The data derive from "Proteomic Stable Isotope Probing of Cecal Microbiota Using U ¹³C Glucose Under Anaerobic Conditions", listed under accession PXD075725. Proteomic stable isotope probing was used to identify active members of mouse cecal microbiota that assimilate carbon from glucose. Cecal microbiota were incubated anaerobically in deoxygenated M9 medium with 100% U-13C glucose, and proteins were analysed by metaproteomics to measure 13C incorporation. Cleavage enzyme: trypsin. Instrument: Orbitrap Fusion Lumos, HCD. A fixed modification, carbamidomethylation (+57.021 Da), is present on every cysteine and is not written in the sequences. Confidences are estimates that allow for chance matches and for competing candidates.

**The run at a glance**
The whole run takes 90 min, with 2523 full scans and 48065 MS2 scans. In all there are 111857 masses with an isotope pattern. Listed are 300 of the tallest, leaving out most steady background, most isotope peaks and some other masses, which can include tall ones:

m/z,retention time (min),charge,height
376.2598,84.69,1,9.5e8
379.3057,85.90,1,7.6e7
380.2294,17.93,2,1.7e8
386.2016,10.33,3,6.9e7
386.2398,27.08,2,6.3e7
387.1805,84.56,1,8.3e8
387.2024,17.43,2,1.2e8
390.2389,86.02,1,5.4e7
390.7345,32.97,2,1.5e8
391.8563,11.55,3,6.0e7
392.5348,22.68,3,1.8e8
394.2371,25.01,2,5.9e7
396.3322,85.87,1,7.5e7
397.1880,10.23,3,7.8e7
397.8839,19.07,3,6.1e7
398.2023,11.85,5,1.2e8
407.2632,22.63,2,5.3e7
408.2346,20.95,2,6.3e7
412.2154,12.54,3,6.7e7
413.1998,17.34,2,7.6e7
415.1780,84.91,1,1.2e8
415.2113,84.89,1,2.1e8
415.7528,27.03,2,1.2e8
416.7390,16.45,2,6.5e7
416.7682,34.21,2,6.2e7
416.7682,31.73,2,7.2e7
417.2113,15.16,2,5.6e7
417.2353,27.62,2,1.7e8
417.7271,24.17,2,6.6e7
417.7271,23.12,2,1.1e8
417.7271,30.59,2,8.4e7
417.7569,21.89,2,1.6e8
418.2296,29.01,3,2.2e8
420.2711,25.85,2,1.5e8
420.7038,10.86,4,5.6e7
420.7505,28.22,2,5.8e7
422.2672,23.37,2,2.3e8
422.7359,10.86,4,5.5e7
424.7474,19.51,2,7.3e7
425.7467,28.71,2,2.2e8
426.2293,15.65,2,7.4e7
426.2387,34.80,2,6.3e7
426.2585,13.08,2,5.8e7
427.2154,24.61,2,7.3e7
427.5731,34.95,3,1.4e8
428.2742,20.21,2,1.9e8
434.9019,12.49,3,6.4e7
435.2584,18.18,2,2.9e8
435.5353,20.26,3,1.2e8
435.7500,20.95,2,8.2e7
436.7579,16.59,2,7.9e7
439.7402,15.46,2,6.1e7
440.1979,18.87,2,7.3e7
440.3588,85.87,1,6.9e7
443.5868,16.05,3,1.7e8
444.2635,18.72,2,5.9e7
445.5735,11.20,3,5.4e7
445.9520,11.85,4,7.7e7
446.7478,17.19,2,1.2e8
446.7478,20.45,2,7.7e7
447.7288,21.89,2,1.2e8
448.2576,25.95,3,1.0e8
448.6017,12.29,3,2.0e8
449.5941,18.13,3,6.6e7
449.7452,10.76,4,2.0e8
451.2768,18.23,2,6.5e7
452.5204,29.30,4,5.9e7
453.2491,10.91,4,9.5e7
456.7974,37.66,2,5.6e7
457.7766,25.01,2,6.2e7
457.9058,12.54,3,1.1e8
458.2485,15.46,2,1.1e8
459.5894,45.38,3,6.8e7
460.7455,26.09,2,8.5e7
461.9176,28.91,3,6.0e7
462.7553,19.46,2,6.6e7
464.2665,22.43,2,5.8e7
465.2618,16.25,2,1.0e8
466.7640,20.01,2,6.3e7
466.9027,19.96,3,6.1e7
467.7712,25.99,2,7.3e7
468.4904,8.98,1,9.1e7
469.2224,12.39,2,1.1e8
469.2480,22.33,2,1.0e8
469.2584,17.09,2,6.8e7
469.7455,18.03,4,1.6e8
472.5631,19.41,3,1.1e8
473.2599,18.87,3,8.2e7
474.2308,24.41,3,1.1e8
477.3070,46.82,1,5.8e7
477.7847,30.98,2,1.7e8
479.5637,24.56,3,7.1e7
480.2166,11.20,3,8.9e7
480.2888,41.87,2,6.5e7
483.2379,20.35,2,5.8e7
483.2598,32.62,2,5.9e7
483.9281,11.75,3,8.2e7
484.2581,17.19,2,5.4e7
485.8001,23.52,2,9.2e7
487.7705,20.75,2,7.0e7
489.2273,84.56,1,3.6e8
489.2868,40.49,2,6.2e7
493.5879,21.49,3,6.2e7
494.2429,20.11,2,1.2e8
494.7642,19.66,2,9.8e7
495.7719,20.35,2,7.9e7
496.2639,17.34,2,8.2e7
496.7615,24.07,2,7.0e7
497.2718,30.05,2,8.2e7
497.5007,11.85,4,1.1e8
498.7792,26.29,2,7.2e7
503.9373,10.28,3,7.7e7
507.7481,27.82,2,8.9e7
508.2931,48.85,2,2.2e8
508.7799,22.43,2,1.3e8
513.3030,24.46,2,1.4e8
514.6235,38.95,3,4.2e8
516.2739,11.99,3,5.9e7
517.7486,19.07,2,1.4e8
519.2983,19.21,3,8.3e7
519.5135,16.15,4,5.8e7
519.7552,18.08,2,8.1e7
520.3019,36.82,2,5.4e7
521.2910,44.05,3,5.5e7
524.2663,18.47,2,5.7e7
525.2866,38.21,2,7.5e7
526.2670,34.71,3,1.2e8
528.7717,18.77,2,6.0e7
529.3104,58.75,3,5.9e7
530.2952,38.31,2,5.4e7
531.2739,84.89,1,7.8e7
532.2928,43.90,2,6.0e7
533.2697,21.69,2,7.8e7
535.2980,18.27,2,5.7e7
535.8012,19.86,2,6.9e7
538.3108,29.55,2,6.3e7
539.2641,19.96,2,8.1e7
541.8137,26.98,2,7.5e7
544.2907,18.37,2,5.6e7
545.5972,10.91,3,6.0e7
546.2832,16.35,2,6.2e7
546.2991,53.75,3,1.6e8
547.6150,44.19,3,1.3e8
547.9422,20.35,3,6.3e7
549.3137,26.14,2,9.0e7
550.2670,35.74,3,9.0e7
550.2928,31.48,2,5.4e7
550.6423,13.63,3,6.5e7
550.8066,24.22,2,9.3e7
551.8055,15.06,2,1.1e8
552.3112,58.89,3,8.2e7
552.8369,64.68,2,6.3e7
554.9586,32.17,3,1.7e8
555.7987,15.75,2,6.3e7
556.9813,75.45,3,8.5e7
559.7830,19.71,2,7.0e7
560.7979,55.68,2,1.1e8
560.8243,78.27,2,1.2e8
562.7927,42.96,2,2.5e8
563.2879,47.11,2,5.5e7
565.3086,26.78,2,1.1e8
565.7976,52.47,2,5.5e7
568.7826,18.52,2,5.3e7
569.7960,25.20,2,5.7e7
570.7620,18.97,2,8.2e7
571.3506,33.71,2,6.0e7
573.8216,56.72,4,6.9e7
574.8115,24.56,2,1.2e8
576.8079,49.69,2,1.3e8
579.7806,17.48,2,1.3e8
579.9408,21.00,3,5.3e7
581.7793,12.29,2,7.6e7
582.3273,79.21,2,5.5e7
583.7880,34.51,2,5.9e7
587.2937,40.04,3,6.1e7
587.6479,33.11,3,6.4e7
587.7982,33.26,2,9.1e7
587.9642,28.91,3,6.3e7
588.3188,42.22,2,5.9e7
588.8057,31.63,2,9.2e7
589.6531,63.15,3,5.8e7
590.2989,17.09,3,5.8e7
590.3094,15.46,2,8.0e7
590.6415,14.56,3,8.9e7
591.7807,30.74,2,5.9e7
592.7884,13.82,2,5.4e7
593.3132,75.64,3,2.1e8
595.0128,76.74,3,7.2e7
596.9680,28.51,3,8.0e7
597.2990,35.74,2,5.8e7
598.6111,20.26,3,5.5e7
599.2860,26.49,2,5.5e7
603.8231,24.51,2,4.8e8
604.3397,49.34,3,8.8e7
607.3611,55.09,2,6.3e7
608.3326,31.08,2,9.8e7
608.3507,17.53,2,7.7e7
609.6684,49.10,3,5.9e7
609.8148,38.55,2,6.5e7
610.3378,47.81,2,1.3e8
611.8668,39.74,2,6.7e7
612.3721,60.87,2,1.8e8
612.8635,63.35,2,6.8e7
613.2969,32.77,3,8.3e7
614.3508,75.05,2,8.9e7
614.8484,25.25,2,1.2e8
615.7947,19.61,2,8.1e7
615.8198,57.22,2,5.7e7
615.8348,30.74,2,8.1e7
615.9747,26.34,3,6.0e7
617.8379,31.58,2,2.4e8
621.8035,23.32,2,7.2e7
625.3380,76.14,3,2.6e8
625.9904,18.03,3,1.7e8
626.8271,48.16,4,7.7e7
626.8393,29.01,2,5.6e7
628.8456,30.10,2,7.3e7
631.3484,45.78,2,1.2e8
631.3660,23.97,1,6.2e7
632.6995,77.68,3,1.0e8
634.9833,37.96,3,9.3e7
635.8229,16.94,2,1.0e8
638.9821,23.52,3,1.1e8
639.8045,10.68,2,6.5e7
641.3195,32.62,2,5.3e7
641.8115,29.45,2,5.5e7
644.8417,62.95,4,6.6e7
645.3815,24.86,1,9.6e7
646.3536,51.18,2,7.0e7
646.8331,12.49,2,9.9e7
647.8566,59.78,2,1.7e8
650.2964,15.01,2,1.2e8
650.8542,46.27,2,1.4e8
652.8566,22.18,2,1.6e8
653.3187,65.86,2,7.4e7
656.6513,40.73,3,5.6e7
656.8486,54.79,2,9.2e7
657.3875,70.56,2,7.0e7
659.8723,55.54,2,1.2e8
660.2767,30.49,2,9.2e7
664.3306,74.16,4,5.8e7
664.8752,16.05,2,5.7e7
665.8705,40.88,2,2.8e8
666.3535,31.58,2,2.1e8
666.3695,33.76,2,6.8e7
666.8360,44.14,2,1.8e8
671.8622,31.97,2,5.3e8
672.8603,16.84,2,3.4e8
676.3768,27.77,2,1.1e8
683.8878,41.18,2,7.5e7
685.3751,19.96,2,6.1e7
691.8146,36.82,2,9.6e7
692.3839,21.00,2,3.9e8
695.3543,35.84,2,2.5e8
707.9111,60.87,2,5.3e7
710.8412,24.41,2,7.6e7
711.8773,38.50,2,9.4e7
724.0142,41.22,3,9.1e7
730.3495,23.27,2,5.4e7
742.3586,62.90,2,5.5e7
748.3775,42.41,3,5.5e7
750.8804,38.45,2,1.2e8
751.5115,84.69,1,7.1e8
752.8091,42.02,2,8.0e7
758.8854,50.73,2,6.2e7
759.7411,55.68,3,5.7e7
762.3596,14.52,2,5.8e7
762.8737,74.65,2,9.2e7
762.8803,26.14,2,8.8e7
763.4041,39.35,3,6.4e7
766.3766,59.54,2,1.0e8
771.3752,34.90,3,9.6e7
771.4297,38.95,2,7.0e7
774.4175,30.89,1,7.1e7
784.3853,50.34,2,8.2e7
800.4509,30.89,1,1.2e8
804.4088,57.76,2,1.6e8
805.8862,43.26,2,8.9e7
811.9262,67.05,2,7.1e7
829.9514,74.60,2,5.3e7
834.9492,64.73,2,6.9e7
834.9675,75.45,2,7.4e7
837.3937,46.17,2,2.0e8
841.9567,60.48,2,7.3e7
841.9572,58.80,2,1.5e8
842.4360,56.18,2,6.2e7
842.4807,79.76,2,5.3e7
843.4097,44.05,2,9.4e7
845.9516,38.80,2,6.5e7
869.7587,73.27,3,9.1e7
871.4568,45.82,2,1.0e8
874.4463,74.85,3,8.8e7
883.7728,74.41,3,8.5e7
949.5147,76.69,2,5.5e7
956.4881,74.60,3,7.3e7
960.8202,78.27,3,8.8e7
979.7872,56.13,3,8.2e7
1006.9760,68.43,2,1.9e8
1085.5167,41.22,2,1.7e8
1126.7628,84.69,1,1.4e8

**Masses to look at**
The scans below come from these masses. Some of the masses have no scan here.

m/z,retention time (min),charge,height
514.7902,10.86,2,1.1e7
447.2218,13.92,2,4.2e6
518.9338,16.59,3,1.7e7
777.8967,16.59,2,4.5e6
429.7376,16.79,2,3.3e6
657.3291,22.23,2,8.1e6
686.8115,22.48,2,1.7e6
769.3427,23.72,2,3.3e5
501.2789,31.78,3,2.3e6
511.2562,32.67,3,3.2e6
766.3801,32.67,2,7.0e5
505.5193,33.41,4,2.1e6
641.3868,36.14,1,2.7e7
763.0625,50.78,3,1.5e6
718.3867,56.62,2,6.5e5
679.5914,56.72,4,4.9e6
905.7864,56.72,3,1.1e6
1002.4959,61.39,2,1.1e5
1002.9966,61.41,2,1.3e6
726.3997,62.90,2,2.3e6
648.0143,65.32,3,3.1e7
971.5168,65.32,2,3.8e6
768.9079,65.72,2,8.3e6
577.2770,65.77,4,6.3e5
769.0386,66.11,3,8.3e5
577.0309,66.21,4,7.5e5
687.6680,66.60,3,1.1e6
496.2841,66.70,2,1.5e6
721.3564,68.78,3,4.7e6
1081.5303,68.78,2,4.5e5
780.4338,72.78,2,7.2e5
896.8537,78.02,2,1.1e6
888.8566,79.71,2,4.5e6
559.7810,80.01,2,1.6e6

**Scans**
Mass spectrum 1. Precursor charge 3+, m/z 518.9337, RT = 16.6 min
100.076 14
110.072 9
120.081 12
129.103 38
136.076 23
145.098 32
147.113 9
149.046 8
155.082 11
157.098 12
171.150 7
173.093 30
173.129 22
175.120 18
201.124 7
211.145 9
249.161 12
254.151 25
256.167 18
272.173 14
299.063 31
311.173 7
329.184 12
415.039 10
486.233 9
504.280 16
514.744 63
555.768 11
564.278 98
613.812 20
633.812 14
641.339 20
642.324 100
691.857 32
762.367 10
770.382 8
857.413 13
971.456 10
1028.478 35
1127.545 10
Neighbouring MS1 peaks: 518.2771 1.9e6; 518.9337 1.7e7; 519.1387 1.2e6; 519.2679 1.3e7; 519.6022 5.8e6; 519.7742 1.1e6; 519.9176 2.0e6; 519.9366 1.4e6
Fragment annotation: H immonium (110.072), internal VG-CO (129.103), a2 (145.098), b2-H2O (155.082), internal VG (157.098), b2 (173.093), internal TV-CO (173.129), y1 (175.120), internal TV (201.124), b3-H2O (254.151), internal VGV (256.167), b4-H2O (311.173), b4 (329.184), y8++ (486.233), y4 (504.280), y9++ (514.744), y10-NH3++ (555.768), y10++ (564.278), y11++ (613.812), y12-NH3++ (633.812), y5 (641.339), y12++ (642.324), y13++ (691.857), y6 (770.382), y7 (857.413), y8 (971.456), y9 (1028.478), y10 (1127.545)
Best candidate: ATVGVVGNSEHSLER - 99%

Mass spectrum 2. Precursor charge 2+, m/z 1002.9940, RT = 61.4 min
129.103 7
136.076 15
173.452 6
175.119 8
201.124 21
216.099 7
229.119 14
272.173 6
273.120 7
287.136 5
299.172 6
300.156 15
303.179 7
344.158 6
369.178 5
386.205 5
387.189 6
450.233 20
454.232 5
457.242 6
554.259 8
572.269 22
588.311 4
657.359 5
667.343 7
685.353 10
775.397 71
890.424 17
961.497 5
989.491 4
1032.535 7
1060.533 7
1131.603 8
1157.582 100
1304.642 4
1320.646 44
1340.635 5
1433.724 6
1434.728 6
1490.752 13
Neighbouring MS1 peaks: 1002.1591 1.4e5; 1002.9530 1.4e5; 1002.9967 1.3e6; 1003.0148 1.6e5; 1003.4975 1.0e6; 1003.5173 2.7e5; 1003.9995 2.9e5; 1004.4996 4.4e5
Fragment annotation: y1 (175.119), b3 (216.099), b4 (273.120), y2 (303.179), b7-NH3 (554.259), y5 (588.311), y11 (1304.642)
Best candidate: GASGQAVQNMNIMLGLDQR at M+2 - 35% or GASGQ[Deamidated]AVQNMNIMLGLDQR at M+1 - 30% or something unlisted - 35%

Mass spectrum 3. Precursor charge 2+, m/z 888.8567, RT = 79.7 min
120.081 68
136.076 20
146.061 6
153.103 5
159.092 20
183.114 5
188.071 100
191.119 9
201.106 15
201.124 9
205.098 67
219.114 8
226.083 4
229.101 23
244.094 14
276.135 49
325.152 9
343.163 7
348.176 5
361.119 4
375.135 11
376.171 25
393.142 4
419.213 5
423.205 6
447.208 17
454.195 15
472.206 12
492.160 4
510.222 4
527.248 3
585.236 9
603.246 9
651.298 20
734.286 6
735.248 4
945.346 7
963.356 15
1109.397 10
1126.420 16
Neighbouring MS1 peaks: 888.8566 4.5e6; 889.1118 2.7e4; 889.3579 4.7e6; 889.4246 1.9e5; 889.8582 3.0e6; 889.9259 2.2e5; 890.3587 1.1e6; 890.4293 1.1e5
Fragment annotation: F immonium (120.081), Y immonium (136.076), W immonium (159.092), internal FA-CO (191.119), internal PM-CO (201.106), a2 (201.124), y1 (205.098), internal FA (219.114), internal NE-H2O (226.083), internal PM (229.101), internal NE (244.094), y2 (276.135), b3-H2O (325.152), b3 (343.163), internal MND (361.119), internal NEM (375.135), internal PMF (376.171), internal NDY (393.142), y3 (423.205), internal PMFA (447.208), b4-H2O (454.195), b4 (472.206), internal MMND (492.160), b5-H2O (585.236), b5 (603.246), y5 (651.298), b6 (734.286), b8-H2O (945.346), b8 (963.356), b9-NH3 (1109.397), b9 (1126.420)
Best candidate: EVNEMMNDYPMFAW - 95%

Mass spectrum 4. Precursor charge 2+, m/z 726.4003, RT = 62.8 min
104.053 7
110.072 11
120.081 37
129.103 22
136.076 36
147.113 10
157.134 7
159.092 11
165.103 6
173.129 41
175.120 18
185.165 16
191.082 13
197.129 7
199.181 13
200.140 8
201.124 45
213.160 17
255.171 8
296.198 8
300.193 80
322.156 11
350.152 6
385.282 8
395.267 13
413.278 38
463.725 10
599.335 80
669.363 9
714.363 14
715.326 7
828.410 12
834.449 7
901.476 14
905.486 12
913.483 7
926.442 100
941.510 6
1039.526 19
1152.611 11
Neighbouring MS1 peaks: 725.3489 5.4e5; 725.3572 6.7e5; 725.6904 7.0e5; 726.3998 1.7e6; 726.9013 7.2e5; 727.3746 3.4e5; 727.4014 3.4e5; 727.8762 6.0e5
Fragment annotation: M immonium (104.053), a2 (173.129), y1 (175.120), internal IV-CO (185.165), internal PV (197.129), b2 (201.124), internal IV (213.160), b3 (300.193), a4 (385.282), b4-H2O (395.267), b4 (413.278), y8++ (463.725), y5 (599.335), y6 (714.363), y8 (926.442), y9 (1039.526), y10 (1152.611)
Best candidate: SIVLLPDDPMPVR - 99%

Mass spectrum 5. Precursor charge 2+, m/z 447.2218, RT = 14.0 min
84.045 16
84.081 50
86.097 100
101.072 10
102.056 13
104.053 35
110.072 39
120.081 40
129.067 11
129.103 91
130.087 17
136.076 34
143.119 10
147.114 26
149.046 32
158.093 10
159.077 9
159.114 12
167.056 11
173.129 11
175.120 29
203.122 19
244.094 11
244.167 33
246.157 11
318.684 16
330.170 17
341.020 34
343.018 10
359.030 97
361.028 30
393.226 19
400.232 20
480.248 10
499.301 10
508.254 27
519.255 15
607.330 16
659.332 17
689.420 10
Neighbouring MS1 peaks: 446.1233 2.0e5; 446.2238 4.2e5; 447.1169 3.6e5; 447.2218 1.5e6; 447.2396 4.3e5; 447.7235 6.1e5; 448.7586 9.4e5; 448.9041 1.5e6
Fragment annotation: K-NH3 immonium (84.081), a2 (101.072), F immonium (120.081), b2 (129.067), y1-H2O (129.103), y1-NH3 (130.087), y1 (147.114), b3 (244.094), y4 (480.248)
Best candidate: AGDAVAFDK - 90%

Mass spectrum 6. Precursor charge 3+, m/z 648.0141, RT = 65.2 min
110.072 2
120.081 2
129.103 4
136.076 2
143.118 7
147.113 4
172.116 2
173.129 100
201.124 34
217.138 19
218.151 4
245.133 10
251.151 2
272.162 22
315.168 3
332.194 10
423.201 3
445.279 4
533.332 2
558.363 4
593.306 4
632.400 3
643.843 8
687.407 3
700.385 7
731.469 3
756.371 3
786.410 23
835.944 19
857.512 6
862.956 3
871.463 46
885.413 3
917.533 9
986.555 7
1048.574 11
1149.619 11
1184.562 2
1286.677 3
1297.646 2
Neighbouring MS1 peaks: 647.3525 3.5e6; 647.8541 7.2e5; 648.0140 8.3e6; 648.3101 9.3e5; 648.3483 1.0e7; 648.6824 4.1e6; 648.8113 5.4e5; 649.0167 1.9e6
Fragment annotation: H immonium (110.072), y1-H2O (129.103), Y immonium (136.076), y1 (147.113), a2 (173.129), b2 (201.124), y2 (218.151), internal LH (251.151), b3 (272.162), y3-NH3 (315.168), y3 (332.194), internal GDLH (423.201), y4 (445.279), y5 (558.363), y11++ (643.843), y6 (687.407), y12++ (700.385), y14++ (786.410), y15++ (835.944), y8 (857.512), b16++ (862.956), y16++ (871.463), y9 (986.555), y10 (1149.619), y11 (1286.677)
Best candidate: SLAVGDLHYEGLELINAK - 99%
Apparently also in the isolation window: MLMGEVVSIVSK [z=2] - b2 (245.133), y5 (533.332), y6 (632.400), y7 (731.469), y9 (917.533), y10 (1048.574)

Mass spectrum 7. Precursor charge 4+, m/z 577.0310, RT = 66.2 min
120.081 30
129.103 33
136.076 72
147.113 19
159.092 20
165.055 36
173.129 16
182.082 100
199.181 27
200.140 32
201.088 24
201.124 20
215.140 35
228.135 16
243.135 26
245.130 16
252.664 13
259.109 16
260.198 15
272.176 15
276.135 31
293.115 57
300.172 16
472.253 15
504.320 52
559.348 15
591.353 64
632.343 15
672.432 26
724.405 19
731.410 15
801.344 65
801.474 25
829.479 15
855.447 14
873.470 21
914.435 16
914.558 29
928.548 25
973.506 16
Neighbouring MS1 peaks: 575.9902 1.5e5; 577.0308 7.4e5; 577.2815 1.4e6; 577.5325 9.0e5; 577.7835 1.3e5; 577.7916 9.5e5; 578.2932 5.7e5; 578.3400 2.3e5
Fragment annotation: F immonium (120.081), y1-H2O (129.103), Y immonium (136.076), y1 (147.113), W immonium (159.092), y4++ (252.664), y2 (260.198), y4 (504.320), y5 (591.353), b12++ (801.344)
Best candidate: TEKENYEKYWDDISPFIK - 90%

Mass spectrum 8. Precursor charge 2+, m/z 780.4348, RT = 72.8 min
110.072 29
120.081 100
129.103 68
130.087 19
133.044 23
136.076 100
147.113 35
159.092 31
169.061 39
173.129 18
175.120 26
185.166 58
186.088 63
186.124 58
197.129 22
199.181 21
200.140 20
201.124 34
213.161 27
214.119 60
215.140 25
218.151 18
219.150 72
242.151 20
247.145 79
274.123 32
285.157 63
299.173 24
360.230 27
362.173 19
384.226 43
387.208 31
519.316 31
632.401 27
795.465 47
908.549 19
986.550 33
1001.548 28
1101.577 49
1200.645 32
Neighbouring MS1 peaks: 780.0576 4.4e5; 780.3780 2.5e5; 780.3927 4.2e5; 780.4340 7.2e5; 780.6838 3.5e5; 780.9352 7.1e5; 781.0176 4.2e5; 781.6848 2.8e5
Fragment annotation: F immonium (120.081), a2 (219.150), b2 (247.145), b3 (360.230), y10 (986.550), y11 (1101.577), y12 (1200.645)
Best candidate: FVIVDGGMTALIRPA - 80% or something unlisted - 20%

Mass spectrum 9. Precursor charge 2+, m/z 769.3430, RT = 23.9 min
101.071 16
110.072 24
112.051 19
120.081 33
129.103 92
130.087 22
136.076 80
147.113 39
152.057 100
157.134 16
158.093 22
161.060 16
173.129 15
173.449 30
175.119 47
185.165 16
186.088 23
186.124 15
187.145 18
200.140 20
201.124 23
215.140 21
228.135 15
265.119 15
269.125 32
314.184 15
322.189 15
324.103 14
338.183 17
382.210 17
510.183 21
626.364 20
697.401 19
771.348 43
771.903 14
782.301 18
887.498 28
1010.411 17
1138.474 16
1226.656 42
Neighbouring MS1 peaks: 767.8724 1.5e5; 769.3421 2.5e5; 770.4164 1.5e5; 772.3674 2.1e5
Fragment annotation: Q immonium (101.071), y1-H2O (129.103), y1-NH3 (130.087), y1 (147.113), a2 (158.093), b2 (186.088), y2-H2O (186.124), b3-H2O (269.125), b4-H2O (382.210), y7 (782.301), y9 (1010.411), y10 (1138.474)
Best candidate: NATIQDITCDSDGK - 90%

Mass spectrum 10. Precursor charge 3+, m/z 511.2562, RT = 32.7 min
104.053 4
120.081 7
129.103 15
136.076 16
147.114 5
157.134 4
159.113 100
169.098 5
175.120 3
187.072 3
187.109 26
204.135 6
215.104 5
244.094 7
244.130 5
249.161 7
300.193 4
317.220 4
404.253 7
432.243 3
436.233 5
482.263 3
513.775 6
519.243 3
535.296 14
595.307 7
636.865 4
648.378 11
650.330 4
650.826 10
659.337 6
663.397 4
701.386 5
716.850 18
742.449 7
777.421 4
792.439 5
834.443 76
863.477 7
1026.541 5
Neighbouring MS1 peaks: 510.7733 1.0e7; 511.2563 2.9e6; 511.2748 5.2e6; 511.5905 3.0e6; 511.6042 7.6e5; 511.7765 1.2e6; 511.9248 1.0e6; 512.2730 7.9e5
Fragment annotation: F immonium (120.081), Y immonium (136.076), y1 (175.120), a2 (187.109), b2 (215.104), y7++ (432.243), y3 (436.233), y8++ (513.775), y4 (535.296), y9++ (595.307), y10-H2O++ (650.330), y10-NH3++ (650.826), y10++ (659.337), y5 (663.397), y11++ (716.850), y6 (792.439), y7 (863.477), y8 (1026.541)
Best candidate: VDQYYAEKVFNR - 99%
Apparently also in the isolation window: SVGEIMSIGK [z=2] - y1 (147.114), y2 (204.135), b3 (244.130), y3 (317.220), y4 (404.253), y6 (648.378), y7 (777.421), y8 (834.443)

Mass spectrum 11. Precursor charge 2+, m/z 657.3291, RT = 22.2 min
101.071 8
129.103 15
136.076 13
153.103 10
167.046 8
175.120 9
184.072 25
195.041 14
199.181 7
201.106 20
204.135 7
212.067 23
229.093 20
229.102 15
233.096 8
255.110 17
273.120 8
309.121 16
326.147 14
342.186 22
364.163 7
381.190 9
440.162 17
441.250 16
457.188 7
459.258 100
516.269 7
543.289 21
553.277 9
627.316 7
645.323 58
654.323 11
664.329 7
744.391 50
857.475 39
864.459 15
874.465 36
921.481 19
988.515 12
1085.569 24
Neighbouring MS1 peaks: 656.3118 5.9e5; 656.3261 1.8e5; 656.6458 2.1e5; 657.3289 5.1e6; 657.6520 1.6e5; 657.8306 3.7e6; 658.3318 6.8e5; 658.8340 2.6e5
Fragment annotation: y1-H2O (129.103), internal PM-CO (201.106), y2 (204.135), b2-NH3 (212.067), b2 (229.093), internal PM (229.102), b3-NH3 (309.121), b3 (326.147), internal PML (342.186), b4-NH3 (440.162), y5-H2O (441.250), b4 (457.188), y5 (459.258), y11++ (543.289), y7-H2O (627.316), y7 (645.323), y8 (744.391), y9 (857.475), y10 (988.515), y11 (1085.569)
Best candidate: NNPMLVGEPGTGK - 99%

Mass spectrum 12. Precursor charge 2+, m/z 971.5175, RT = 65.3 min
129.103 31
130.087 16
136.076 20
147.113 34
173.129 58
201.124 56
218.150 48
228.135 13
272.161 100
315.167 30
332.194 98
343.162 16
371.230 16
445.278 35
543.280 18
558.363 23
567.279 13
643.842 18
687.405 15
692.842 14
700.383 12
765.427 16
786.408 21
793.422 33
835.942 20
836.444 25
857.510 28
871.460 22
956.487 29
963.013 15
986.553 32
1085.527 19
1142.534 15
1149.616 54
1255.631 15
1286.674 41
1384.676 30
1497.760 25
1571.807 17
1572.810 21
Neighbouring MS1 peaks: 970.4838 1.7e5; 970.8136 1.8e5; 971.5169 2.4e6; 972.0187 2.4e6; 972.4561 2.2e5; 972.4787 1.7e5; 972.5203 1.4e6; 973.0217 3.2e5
The same neutral mass as scan 6, in a different charge state and at about the same time. Shared peaks include scan 6's y9, y10, y11, y11++, y12++, y14++, y15++ and y16++.
Fragment annotation: y1-H2O (129.103), y1-NH3 (130.087), Y immonium (136.076), y1 (147.113), a2 (173.129), b2 (201.124), y2 (218.150), internal IN (228.135), b3 (272.161), y3-NH3 (315.167), y3 (332.194), internal AVGD (343.162), b4 (371.230), y4 (445.278), b6 (543.280), y5 (558.363), y11++ (643.842), y6 (687.405), b13++ (692.842), y12++ (700.383), a8 (765.427), y14++ (786.408), b8 (793.422), y15++ (835.942), y15++ iso1 (836.444), y8 (857.510), y16++ (871.460), b9 (956.487), p-NH3++ (963.013), y9 (986.553), b10 (1085.527), y10 (1149.616), b12 (1255.631), y11 (1286.674), b13 (1384.676), b14 (1497.760), y14 (1571.807), y14 iso1 (1572.810)
Best candidate: SLAVGDLHYEGLELINAK - 99%

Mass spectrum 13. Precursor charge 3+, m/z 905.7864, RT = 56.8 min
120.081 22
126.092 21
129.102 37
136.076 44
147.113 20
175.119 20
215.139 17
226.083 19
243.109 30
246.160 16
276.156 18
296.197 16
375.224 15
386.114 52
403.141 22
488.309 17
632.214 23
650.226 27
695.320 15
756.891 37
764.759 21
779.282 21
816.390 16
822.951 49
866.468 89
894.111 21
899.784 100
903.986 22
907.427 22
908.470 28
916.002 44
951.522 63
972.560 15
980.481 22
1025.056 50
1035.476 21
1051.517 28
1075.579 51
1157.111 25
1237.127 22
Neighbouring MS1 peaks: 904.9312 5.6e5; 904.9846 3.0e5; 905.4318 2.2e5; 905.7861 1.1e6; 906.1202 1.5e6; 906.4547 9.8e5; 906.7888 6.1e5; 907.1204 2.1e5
Fragment annotation: none
Best candidate: no confident match

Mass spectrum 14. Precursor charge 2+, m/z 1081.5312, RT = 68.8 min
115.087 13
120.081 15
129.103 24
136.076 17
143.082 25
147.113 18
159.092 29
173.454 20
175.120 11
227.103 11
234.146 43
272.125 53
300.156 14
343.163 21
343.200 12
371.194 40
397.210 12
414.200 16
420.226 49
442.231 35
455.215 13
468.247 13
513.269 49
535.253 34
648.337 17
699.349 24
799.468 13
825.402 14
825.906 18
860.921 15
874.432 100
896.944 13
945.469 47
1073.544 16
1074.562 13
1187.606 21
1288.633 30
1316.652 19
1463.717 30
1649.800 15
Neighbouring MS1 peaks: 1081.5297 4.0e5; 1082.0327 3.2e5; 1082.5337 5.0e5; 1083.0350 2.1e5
Fragment annotation: a2 (115.087), F immonium (120.081), y1-H2O (129.103), b2 (143.082), y1 (147.113), W immonium (159.092), internal PE (227.103), y2 (234.146), b3 (272.125), internal AEV (300.156), a4 (343.200), b4 (371.194), y3 (420.226), b5 (442.231), internal PEID (455.215), b6 (513.269), y4 (535.253), y5 (648.337), b7 (699.349), y13++ (825.402), y13++ iso1 (825.906), y14++ (860.921), y7 (874.432), y8 (945.469), y10 (1187.606), b12 (1288.633), y11 (1316.652), y12 (1463.717), y13 (1649.800)
Best candidate: AAEVAAWFENKAPEIDWSK - 99%

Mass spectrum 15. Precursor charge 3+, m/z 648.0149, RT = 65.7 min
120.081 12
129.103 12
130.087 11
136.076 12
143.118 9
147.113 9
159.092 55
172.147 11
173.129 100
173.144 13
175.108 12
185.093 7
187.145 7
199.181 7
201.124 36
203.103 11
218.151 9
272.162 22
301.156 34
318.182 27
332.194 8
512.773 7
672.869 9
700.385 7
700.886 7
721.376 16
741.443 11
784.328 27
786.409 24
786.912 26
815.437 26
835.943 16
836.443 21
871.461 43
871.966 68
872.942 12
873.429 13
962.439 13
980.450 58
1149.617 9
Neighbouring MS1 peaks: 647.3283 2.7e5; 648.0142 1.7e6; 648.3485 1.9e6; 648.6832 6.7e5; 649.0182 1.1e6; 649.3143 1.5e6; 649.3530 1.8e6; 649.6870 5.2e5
The same precursor as scan 6 and at about the same time. Shared peaks include scan 6's y1, y2, y3, y10, y12++, y14++, y15++ and y16++.
Fragment annotation: y1-H2O (129.103), y1-NH3 (130.087), Y immonium (136.076), y1 (147.113), a2 (173.129), b2 (201.124), y2 (218.151), b3 (272.162), y3 (332.194), y12++ (700.385), y12++ iso1 (700.886), y14++ (786.409), y14++ iso1 (786.912), y15++ (835.943), y15++ iso1 (836.443), y16++ (871.461), y16++ iso1 (871.966), y10 (1149.617)
Best candidate: SLAVGDLHYEGLELINAK - 90%

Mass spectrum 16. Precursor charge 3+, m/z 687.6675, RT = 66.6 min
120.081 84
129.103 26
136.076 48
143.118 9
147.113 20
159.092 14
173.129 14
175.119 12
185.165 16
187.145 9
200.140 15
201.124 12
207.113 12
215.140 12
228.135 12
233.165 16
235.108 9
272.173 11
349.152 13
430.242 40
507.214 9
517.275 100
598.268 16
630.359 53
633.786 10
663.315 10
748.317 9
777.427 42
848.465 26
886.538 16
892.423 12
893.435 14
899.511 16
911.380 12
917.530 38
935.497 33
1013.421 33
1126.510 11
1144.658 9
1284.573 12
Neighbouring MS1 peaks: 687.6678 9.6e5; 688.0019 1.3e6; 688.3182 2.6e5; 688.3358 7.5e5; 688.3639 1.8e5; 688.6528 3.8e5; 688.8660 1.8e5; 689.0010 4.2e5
Fragment annotation: F immonium (120.081), internal LS-CO (173.129), y1 (175.119), internal NL-CO (200.140), internal LS (201.124), y4-NH3++ (207.113), internal NL (228.135), y2 (272.173), y4 (430.242), b8++ (507.214), y5 (517.275), b10-H2O++ (598.268), y6 (630.359), b11-H2O++ (633.786), y7 (777.427), y8 (848.465), y9 (935.497), b8 (1013.421), b9 (1126.510), b11 (1284.573)
Best candidate: LMHICEDNLSAFLSGTPR - 99%

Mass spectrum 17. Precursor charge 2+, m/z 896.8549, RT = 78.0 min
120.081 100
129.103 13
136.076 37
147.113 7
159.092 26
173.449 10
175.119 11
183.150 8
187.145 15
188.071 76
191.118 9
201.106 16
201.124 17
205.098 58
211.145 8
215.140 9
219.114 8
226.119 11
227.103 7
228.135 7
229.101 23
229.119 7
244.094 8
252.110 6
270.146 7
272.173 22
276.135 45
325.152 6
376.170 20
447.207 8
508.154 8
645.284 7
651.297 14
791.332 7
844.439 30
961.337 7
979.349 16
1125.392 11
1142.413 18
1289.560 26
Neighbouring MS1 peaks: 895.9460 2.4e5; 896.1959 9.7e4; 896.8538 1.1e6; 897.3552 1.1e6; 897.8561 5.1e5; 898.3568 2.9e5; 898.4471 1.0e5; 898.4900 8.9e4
Fragment annotation: F immonium (120.081), Y immonium (136.076), W immonium (159.092), internal FA-CO (191.118), internal PM-CO (201.106), a2 (201.124), y1 (205.098), internal FA (219.114), internal PM (229.101), b2 (229.119), internal NE (244.094), y2 (276.135), b3-H2O (325.152), internal PMF (376.170), internal PMFA (447.207), internal M[Oxidation]MND (508.154), y5 (651.297), b8-H2O (961.337), b8 (979.349), b9-NH3 (1125.392), b9 (1142.413)
Best candidate: EVNEM[Oxidation]MNDYPMFAW - 45% or EVNEMM[Oxidation]NDYPMFAW - 45%

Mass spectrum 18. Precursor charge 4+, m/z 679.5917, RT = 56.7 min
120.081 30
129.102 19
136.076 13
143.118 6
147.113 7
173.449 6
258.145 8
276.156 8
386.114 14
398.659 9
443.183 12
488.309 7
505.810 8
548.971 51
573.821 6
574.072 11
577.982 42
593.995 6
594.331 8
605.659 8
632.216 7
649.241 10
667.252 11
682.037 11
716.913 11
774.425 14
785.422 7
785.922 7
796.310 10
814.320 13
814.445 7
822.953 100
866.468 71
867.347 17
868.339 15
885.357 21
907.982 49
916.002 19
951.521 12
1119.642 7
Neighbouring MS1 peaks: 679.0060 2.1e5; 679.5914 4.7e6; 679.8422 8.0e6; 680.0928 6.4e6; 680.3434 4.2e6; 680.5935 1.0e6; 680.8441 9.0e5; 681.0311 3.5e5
Fragment annotation: none
Best candidate: unidentified

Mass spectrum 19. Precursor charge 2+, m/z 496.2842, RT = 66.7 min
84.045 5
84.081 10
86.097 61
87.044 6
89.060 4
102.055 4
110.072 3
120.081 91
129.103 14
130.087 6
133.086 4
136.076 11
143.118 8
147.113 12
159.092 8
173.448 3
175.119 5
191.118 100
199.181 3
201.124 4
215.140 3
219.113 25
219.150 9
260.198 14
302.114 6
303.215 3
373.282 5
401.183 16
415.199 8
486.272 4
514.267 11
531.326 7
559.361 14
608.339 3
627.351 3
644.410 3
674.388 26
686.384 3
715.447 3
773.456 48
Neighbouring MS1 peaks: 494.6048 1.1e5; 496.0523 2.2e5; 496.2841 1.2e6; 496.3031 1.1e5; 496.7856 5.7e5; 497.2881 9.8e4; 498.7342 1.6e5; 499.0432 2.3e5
Fragment annotation: K-NH3 immonium (84.081), L/I immonium (86.097), F immonium (120.081), y1-H2O (129.103), y1-NH3 (130.087), y1 (147.113), W immonium (159.092), a2 (191.118), b2 (219.113), y2 (260.198), internal DW (302.114), y3 (373.282), internal VDW (401.183), b4-H2O (415.199), internal VDWI (514.267), y4 (559.361), y5 (674.388), y6 (773.456)
Best candidate: AFVDWIIK - 99%

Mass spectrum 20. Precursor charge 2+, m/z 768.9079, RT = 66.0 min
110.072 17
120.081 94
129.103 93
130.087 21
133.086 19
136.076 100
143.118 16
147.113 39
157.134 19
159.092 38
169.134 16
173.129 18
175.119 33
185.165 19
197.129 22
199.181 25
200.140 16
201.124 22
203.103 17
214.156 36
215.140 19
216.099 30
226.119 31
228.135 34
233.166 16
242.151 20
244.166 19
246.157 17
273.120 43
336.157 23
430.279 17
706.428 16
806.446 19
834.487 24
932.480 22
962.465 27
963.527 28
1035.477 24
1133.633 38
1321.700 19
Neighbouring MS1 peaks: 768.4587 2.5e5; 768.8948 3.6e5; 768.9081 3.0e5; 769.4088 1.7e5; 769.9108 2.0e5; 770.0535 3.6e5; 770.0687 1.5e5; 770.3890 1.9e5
Fragment annotation: y1-H2O (129.103), y1-NH3 (130.087), Y immonium (136.076), y1 (147.113), y2-H2O (200.140), y2-NH3 (201.124), a2 (214.156), internal VAG (228.135), b2 (242.151), y10 (932.480)
Best candidate: QIYSLDMGALVAGAK - 60% or something unlisted - 40%

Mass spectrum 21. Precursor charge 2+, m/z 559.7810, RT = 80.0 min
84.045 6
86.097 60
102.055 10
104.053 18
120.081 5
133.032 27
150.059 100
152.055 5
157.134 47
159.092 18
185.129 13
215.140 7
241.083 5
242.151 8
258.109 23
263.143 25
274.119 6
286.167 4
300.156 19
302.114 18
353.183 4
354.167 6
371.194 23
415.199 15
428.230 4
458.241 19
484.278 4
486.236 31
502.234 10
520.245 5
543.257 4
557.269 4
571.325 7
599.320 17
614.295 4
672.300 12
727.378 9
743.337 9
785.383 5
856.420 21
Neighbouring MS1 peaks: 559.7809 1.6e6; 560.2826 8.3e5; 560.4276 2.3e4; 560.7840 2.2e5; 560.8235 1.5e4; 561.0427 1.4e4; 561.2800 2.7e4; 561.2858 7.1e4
Fragment annotation: E-H2O immonium (84.045), L/I immonium (86.097), E immonium (102.055), M immonium (104.053), y1 (150.059), a2 (157.134), W immonium (159.092), b2 (185.129), internal IQ (242.151), internal QE (258.109), y2 (263.143), internal DW-CO (274.119), b3 (300.156), internal DW (302.114), internal IQE-H2O (353.183), internal IQE (371.194), internal IDW (415.199), internal WIQ (428.230), a4 (458.241), internal IQEL (484.278), b4 (486.236), y4-H2O (502.234), y4 (520.245), internal DWIQ (543.257), internal WIQE (557.269), a5 (571.325), b5 (599.320), b6 (727.378), b7 (856.420)
Best candidate: AIDWIQELM - 99%

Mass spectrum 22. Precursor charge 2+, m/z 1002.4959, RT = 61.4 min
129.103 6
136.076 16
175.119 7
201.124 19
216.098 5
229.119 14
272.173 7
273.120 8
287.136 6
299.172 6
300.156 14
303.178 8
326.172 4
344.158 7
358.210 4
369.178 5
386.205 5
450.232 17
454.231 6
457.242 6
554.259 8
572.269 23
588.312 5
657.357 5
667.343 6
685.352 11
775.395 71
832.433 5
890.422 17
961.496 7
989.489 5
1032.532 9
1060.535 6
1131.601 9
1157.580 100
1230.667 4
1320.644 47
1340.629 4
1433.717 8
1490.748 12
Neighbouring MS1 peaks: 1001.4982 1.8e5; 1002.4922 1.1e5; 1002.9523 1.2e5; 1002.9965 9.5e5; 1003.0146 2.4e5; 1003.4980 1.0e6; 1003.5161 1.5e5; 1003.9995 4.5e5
Fragment annotation: y1 (175.119), b3 (216.098), b4 (273.120), y2 (303.178), b7-NH3 (554.259), y5 (588.312), y7 (832.433)
Best candidate: GASGQAVQNMNIMLGLDQR at M+1 - 70% or something unlisted - 30%

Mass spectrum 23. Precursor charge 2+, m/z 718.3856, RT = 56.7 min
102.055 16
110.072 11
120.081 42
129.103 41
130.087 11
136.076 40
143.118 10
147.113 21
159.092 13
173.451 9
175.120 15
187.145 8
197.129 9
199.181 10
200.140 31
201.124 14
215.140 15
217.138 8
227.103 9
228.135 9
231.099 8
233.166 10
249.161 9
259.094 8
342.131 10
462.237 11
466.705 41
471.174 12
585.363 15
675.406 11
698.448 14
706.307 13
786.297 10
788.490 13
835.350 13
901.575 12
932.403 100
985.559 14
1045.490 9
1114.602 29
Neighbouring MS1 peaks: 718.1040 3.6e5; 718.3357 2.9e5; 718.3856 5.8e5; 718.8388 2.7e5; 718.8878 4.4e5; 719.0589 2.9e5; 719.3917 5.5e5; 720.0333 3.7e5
Fragment annotation: y1-H2O (129.103), y1-NH3 (130.087), y1 (147.113), y2-H2O (200.140), y2-NH3 (201.124), y7 (675.406), y8 (788.490), y9 (901.575)
Best candidate: MGNTMLLATVVSAK - 90%

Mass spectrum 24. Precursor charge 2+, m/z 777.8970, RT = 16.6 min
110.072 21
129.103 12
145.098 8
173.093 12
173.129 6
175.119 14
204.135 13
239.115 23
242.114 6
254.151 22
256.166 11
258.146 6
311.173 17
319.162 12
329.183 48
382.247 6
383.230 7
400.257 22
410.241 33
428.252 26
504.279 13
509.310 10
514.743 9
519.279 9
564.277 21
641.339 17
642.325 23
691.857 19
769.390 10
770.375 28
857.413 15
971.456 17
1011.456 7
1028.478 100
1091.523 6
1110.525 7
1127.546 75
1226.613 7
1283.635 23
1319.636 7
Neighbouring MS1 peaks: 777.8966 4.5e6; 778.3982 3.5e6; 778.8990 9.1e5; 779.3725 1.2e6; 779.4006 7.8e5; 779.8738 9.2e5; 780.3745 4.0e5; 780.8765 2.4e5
Same neutral mass as scan 1, in a different charge state and at about the same time. Recurring here: that scan's y7, y8, y9, y9++, y10, y10++, y12++ and y13++.
Fragment annotation: H immonium (110.072), a2 (145.098), b2 (173.093), y1 (175.119), b3-H2O (254.151), internal VGV (256.166), internal TVG (258.146), b4-H2O (311.173), b4 (329.183), a5 (400.257), b5-H2O (410.241), b5 (428.252), y4 (504.279), b6-H2O (509.310), y9++ (514.743), y10++ (564.277), y5 (641.339), y12++ (642.325), y13++ (691.857), p-NH3++ (769.390), y6 (770.375), y7 (857.413), y8 (971.456), y9-NH3 (1011.456), y9 (1028.478), y10-NH3 (1110.525), y10 (1127.546), y11 (1226.613), y12 (1283.635)
Best candidate: ATVGVVGNSEHSLER - 99%

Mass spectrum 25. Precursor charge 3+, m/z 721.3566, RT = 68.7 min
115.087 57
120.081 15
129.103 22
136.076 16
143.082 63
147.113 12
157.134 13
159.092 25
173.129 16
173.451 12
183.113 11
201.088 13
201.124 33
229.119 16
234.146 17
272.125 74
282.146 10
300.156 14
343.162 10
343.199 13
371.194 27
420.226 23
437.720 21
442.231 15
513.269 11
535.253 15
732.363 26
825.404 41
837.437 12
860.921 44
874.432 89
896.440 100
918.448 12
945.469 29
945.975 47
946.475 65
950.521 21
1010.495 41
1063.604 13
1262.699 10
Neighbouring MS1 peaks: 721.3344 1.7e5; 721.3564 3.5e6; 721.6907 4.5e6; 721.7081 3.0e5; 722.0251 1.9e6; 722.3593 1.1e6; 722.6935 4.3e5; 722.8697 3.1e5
The same neutral mass as scan 14, at another charge and at about the same time. The peaks in common include that scan's y1, y2, y3, y4, y7, y8, y13++ and y14++.
Fragment annotation: a2 (115.087), F immonium (120.081), y1-H2O (129.103), b2 (143.082), y1 (147.113), W immonium (159.092), internal AE (201.088), internal EV-CO (201.124), internal EV (229.119), y2 (234.146), b3 (272.125), internal AEV-H2O (282.146), internal AEV (300.156), a4 (343.199), b4 (371.194), y3 (420.226), y7++ (437.720), b5 (442.231), b6 (513.269), y4 (535.253), y12++ (732.363), y13++ (825.404), y14++ (860.921), y7 (874.432), y15++ (896.440), y8 (945.469), y16++ (945.975), y16++ iso1 (946.475), y17++ (1010.495)
Best candidate: AAEVAAWFENKAPEIDWSK - 99%

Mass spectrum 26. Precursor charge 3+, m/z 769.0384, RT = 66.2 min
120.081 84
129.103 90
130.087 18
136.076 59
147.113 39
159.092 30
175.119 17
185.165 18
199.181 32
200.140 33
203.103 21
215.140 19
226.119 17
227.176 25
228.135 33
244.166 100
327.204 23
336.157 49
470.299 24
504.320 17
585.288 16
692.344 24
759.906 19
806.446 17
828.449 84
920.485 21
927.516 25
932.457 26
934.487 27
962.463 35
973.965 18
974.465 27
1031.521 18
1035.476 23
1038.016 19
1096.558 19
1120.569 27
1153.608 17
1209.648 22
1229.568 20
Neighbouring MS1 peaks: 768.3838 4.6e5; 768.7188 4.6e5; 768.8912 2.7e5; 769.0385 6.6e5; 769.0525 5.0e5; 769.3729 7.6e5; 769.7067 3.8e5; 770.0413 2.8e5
Fragment annotation: F immonium (120.081), y1-H2O (129.103), y1-NH3 (130.087), Y immonium (136.076), y1 (147.113), W immonium (159.092), a2 (203.103), y4 (504.320), y16+++ (692.344), y8 (934.487), y15++ (973.965), y15++ iso1 (974.465), y16++ (1038.016), y9 (1120.569)
Best candidate: TEKENYEKYWDDISPFIK - 90%

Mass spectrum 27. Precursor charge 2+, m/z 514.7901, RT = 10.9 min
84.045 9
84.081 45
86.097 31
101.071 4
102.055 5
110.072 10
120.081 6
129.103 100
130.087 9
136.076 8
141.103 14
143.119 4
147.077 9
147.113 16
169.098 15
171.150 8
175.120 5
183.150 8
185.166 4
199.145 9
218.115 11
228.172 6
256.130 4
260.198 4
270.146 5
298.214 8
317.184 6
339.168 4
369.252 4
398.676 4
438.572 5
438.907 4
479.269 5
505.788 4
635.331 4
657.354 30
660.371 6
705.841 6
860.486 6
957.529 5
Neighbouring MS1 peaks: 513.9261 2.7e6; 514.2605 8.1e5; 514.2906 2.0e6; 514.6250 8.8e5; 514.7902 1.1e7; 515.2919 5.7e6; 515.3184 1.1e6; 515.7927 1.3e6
Fragment annotation: K-NH3 immonium (84.081), y1-H2O (129.103), y1-NH3 (130.087), a2 (141.103), y1 (147.113), b2 (169.098), b3 (270.146), p-H2O++ (505.788), y7 (660.371), y9 (860.486)
Best candidate: PATVAVNAASK - 70% or something unlisted - 30%

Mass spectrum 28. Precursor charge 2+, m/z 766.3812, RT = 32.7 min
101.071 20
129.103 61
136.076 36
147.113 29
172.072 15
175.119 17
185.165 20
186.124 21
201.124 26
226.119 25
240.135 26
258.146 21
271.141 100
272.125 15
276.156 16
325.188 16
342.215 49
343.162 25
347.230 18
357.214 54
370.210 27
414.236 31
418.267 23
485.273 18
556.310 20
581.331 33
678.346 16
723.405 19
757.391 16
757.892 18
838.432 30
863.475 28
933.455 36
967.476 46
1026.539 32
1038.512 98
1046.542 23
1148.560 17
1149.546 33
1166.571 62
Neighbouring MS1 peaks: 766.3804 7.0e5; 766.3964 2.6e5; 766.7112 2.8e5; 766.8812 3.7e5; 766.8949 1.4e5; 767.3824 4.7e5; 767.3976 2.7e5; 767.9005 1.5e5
The same neutral mass as scan 10, in a different charge state and at about the same time. Shared peaks include scan 10's y1, y7 and y8.
Fragment annotation: Q immonium (101.071), Y immonium (136.076), y1 (175.119), b3 (343.162), y7 (863.475), y8 (1026.539)
Best candidate: VDQYYAEKVFNR - 90%

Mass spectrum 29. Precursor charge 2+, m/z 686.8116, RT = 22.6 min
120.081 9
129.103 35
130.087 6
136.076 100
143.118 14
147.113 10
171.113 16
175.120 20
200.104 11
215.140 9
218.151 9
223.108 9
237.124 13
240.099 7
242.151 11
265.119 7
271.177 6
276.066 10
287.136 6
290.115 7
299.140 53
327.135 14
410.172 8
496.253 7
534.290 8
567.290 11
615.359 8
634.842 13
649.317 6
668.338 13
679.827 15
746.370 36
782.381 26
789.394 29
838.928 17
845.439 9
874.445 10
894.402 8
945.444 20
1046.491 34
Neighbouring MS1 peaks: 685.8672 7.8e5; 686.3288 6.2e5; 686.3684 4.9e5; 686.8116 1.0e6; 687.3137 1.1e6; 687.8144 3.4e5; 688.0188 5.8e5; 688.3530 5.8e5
Fragment annotation: Y immonium (136.076), y1 (175.120), internal YT-CO (237.124), internal YT (265.119), internal NTA (287.136), a2 (299.140), b2 (327.135), b3-H2O (410.172), y4 (496.253), y5 (567.290), y6 (668.338), y7 (782.381), y8 (945.444), y9 (1046.491)
Best candidate: YYTYNTAYASR - 99%

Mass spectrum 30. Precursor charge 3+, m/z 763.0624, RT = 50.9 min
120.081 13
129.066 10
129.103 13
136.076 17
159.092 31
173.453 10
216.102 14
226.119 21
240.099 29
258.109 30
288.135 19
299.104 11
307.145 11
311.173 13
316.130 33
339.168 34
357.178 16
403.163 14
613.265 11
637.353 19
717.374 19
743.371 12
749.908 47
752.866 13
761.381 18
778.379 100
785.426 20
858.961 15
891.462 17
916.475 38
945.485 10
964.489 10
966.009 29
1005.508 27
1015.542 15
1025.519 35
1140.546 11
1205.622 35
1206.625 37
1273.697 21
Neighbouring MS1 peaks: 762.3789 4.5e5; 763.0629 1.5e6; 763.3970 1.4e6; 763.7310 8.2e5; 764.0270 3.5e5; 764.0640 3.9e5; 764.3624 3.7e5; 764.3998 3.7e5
Fragment annotation: F immonium (120.081), b2-H2O (240.099), b2 (258.109), b3-H2O (339.168), b3 (357.178), y11++ (637.353), y13++ (749.908), y14++ (785.426), y15++ (858.961), b16++ (891.462), y16++ (916.475), y8 (964.489), y17++ (966.009), y18++ (1015.542), y11 (1273.697)
Best candidate: EQVVDFAPQPVITKDNVTMR - 90%

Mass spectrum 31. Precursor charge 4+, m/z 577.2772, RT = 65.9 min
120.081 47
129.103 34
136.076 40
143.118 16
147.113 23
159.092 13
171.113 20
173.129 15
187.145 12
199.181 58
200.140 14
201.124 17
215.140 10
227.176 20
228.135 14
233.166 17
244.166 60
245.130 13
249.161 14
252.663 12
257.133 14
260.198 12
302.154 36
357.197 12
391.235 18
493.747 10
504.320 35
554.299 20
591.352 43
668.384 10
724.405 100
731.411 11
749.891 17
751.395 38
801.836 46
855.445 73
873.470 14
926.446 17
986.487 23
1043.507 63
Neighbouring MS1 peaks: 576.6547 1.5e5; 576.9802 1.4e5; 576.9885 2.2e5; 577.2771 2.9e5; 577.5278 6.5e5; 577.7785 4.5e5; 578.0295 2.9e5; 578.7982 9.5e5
Compared with scan 7, this peptide measures about 0.98 Da heavier. Shared peaks include that scan's y1, y2, y4, y4++ and y5. Moved by the same mass, divided by the ion's charge: scan 7's b12++ to 801.836.
Fragment annotation: F immonium (120.081), y1-H2O (129.103), Y immonium (136.076), y1 (147.113), W immonium (159.092), y4++ (252.663), y2 (260.198), y4 (504.320), y5 (591.352), b12++ (801.836)
Best candidate: TEKEN[Deamidated]YEKYWDDISPFIK - 70% or something unlisted - 30%

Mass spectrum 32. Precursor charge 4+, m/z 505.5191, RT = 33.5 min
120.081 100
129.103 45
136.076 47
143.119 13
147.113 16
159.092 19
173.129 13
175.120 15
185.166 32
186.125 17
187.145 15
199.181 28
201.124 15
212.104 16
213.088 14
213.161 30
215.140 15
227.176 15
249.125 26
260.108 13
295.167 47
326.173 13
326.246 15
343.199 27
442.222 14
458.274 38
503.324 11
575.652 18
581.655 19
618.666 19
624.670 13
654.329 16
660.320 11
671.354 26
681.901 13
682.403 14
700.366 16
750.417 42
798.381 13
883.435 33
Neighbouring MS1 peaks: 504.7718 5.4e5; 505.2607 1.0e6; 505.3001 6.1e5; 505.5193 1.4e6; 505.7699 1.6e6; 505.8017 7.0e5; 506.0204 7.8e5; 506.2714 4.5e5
Fragment annotation: F immonium (120.081), W immonium (159.092), a2 (173.129), y1 (175.120), b2 (201.124)
Best candidate: LSFPSHVNRVNWRNHR - 35% or something unlisted - 65%

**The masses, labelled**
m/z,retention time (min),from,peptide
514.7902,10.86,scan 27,PATVAVNAASK (uncertain)
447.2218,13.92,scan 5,AGDAVAFDK
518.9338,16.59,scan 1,ATVGVVGNSEHSLER
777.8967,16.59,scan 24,ATVGVVGNSEHSLER
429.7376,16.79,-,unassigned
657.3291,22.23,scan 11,NNPMLVGEPGTGK
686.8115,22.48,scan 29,YYTYNTAYASR
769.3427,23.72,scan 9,NATIQDITCDSDGK
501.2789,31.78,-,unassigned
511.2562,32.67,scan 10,VDQYYAEKVFNR
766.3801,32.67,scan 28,VDQYYAEKVFNR
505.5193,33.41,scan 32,LSFPSHVNRVNWRNHR (only a guess)
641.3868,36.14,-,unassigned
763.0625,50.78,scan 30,EQVVDFAPQPVITKDNVTMR
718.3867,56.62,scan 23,MGNTMLLATVVSAK
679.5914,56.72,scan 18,unassigned
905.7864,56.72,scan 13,unassigned
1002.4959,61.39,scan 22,GASGQAVQNMNIMLGLDQR at M+1 (uncertain)
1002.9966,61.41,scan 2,GASGQAVQNMNIMLGLDQR at M+2 (only a guess)
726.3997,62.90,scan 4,SIVLLPDDPMPVR
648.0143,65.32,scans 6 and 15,SLAVGDLHYEGLELINAK
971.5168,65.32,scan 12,SLAVGDLHYEGLELINAK
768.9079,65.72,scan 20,QIYSLDMGALVAGAK (uncertain)
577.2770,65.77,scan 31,TEKEN[Deamidated]YEKYWDDISPFIK (uncertain)
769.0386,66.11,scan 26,TEKENYEKYWDDISPFIK
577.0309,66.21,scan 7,TEKENYEKYWDDISPFIK
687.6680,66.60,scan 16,LMHICEDNLSAFLSGTPR
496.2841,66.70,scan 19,AFVDWIIK
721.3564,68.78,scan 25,AAEVAAWFENKAPEIDWSK
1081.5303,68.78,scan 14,AAEVAAWFENKAPEIDWSK
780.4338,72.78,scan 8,FVIVDGGMTALIRPA (uncertain)
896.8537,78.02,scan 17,EVNEM[Oxidation]MNDYPMFAW (site uncertain)
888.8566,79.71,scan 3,EVNEMMNDYPMFAW
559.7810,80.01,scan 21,AIDWIQELM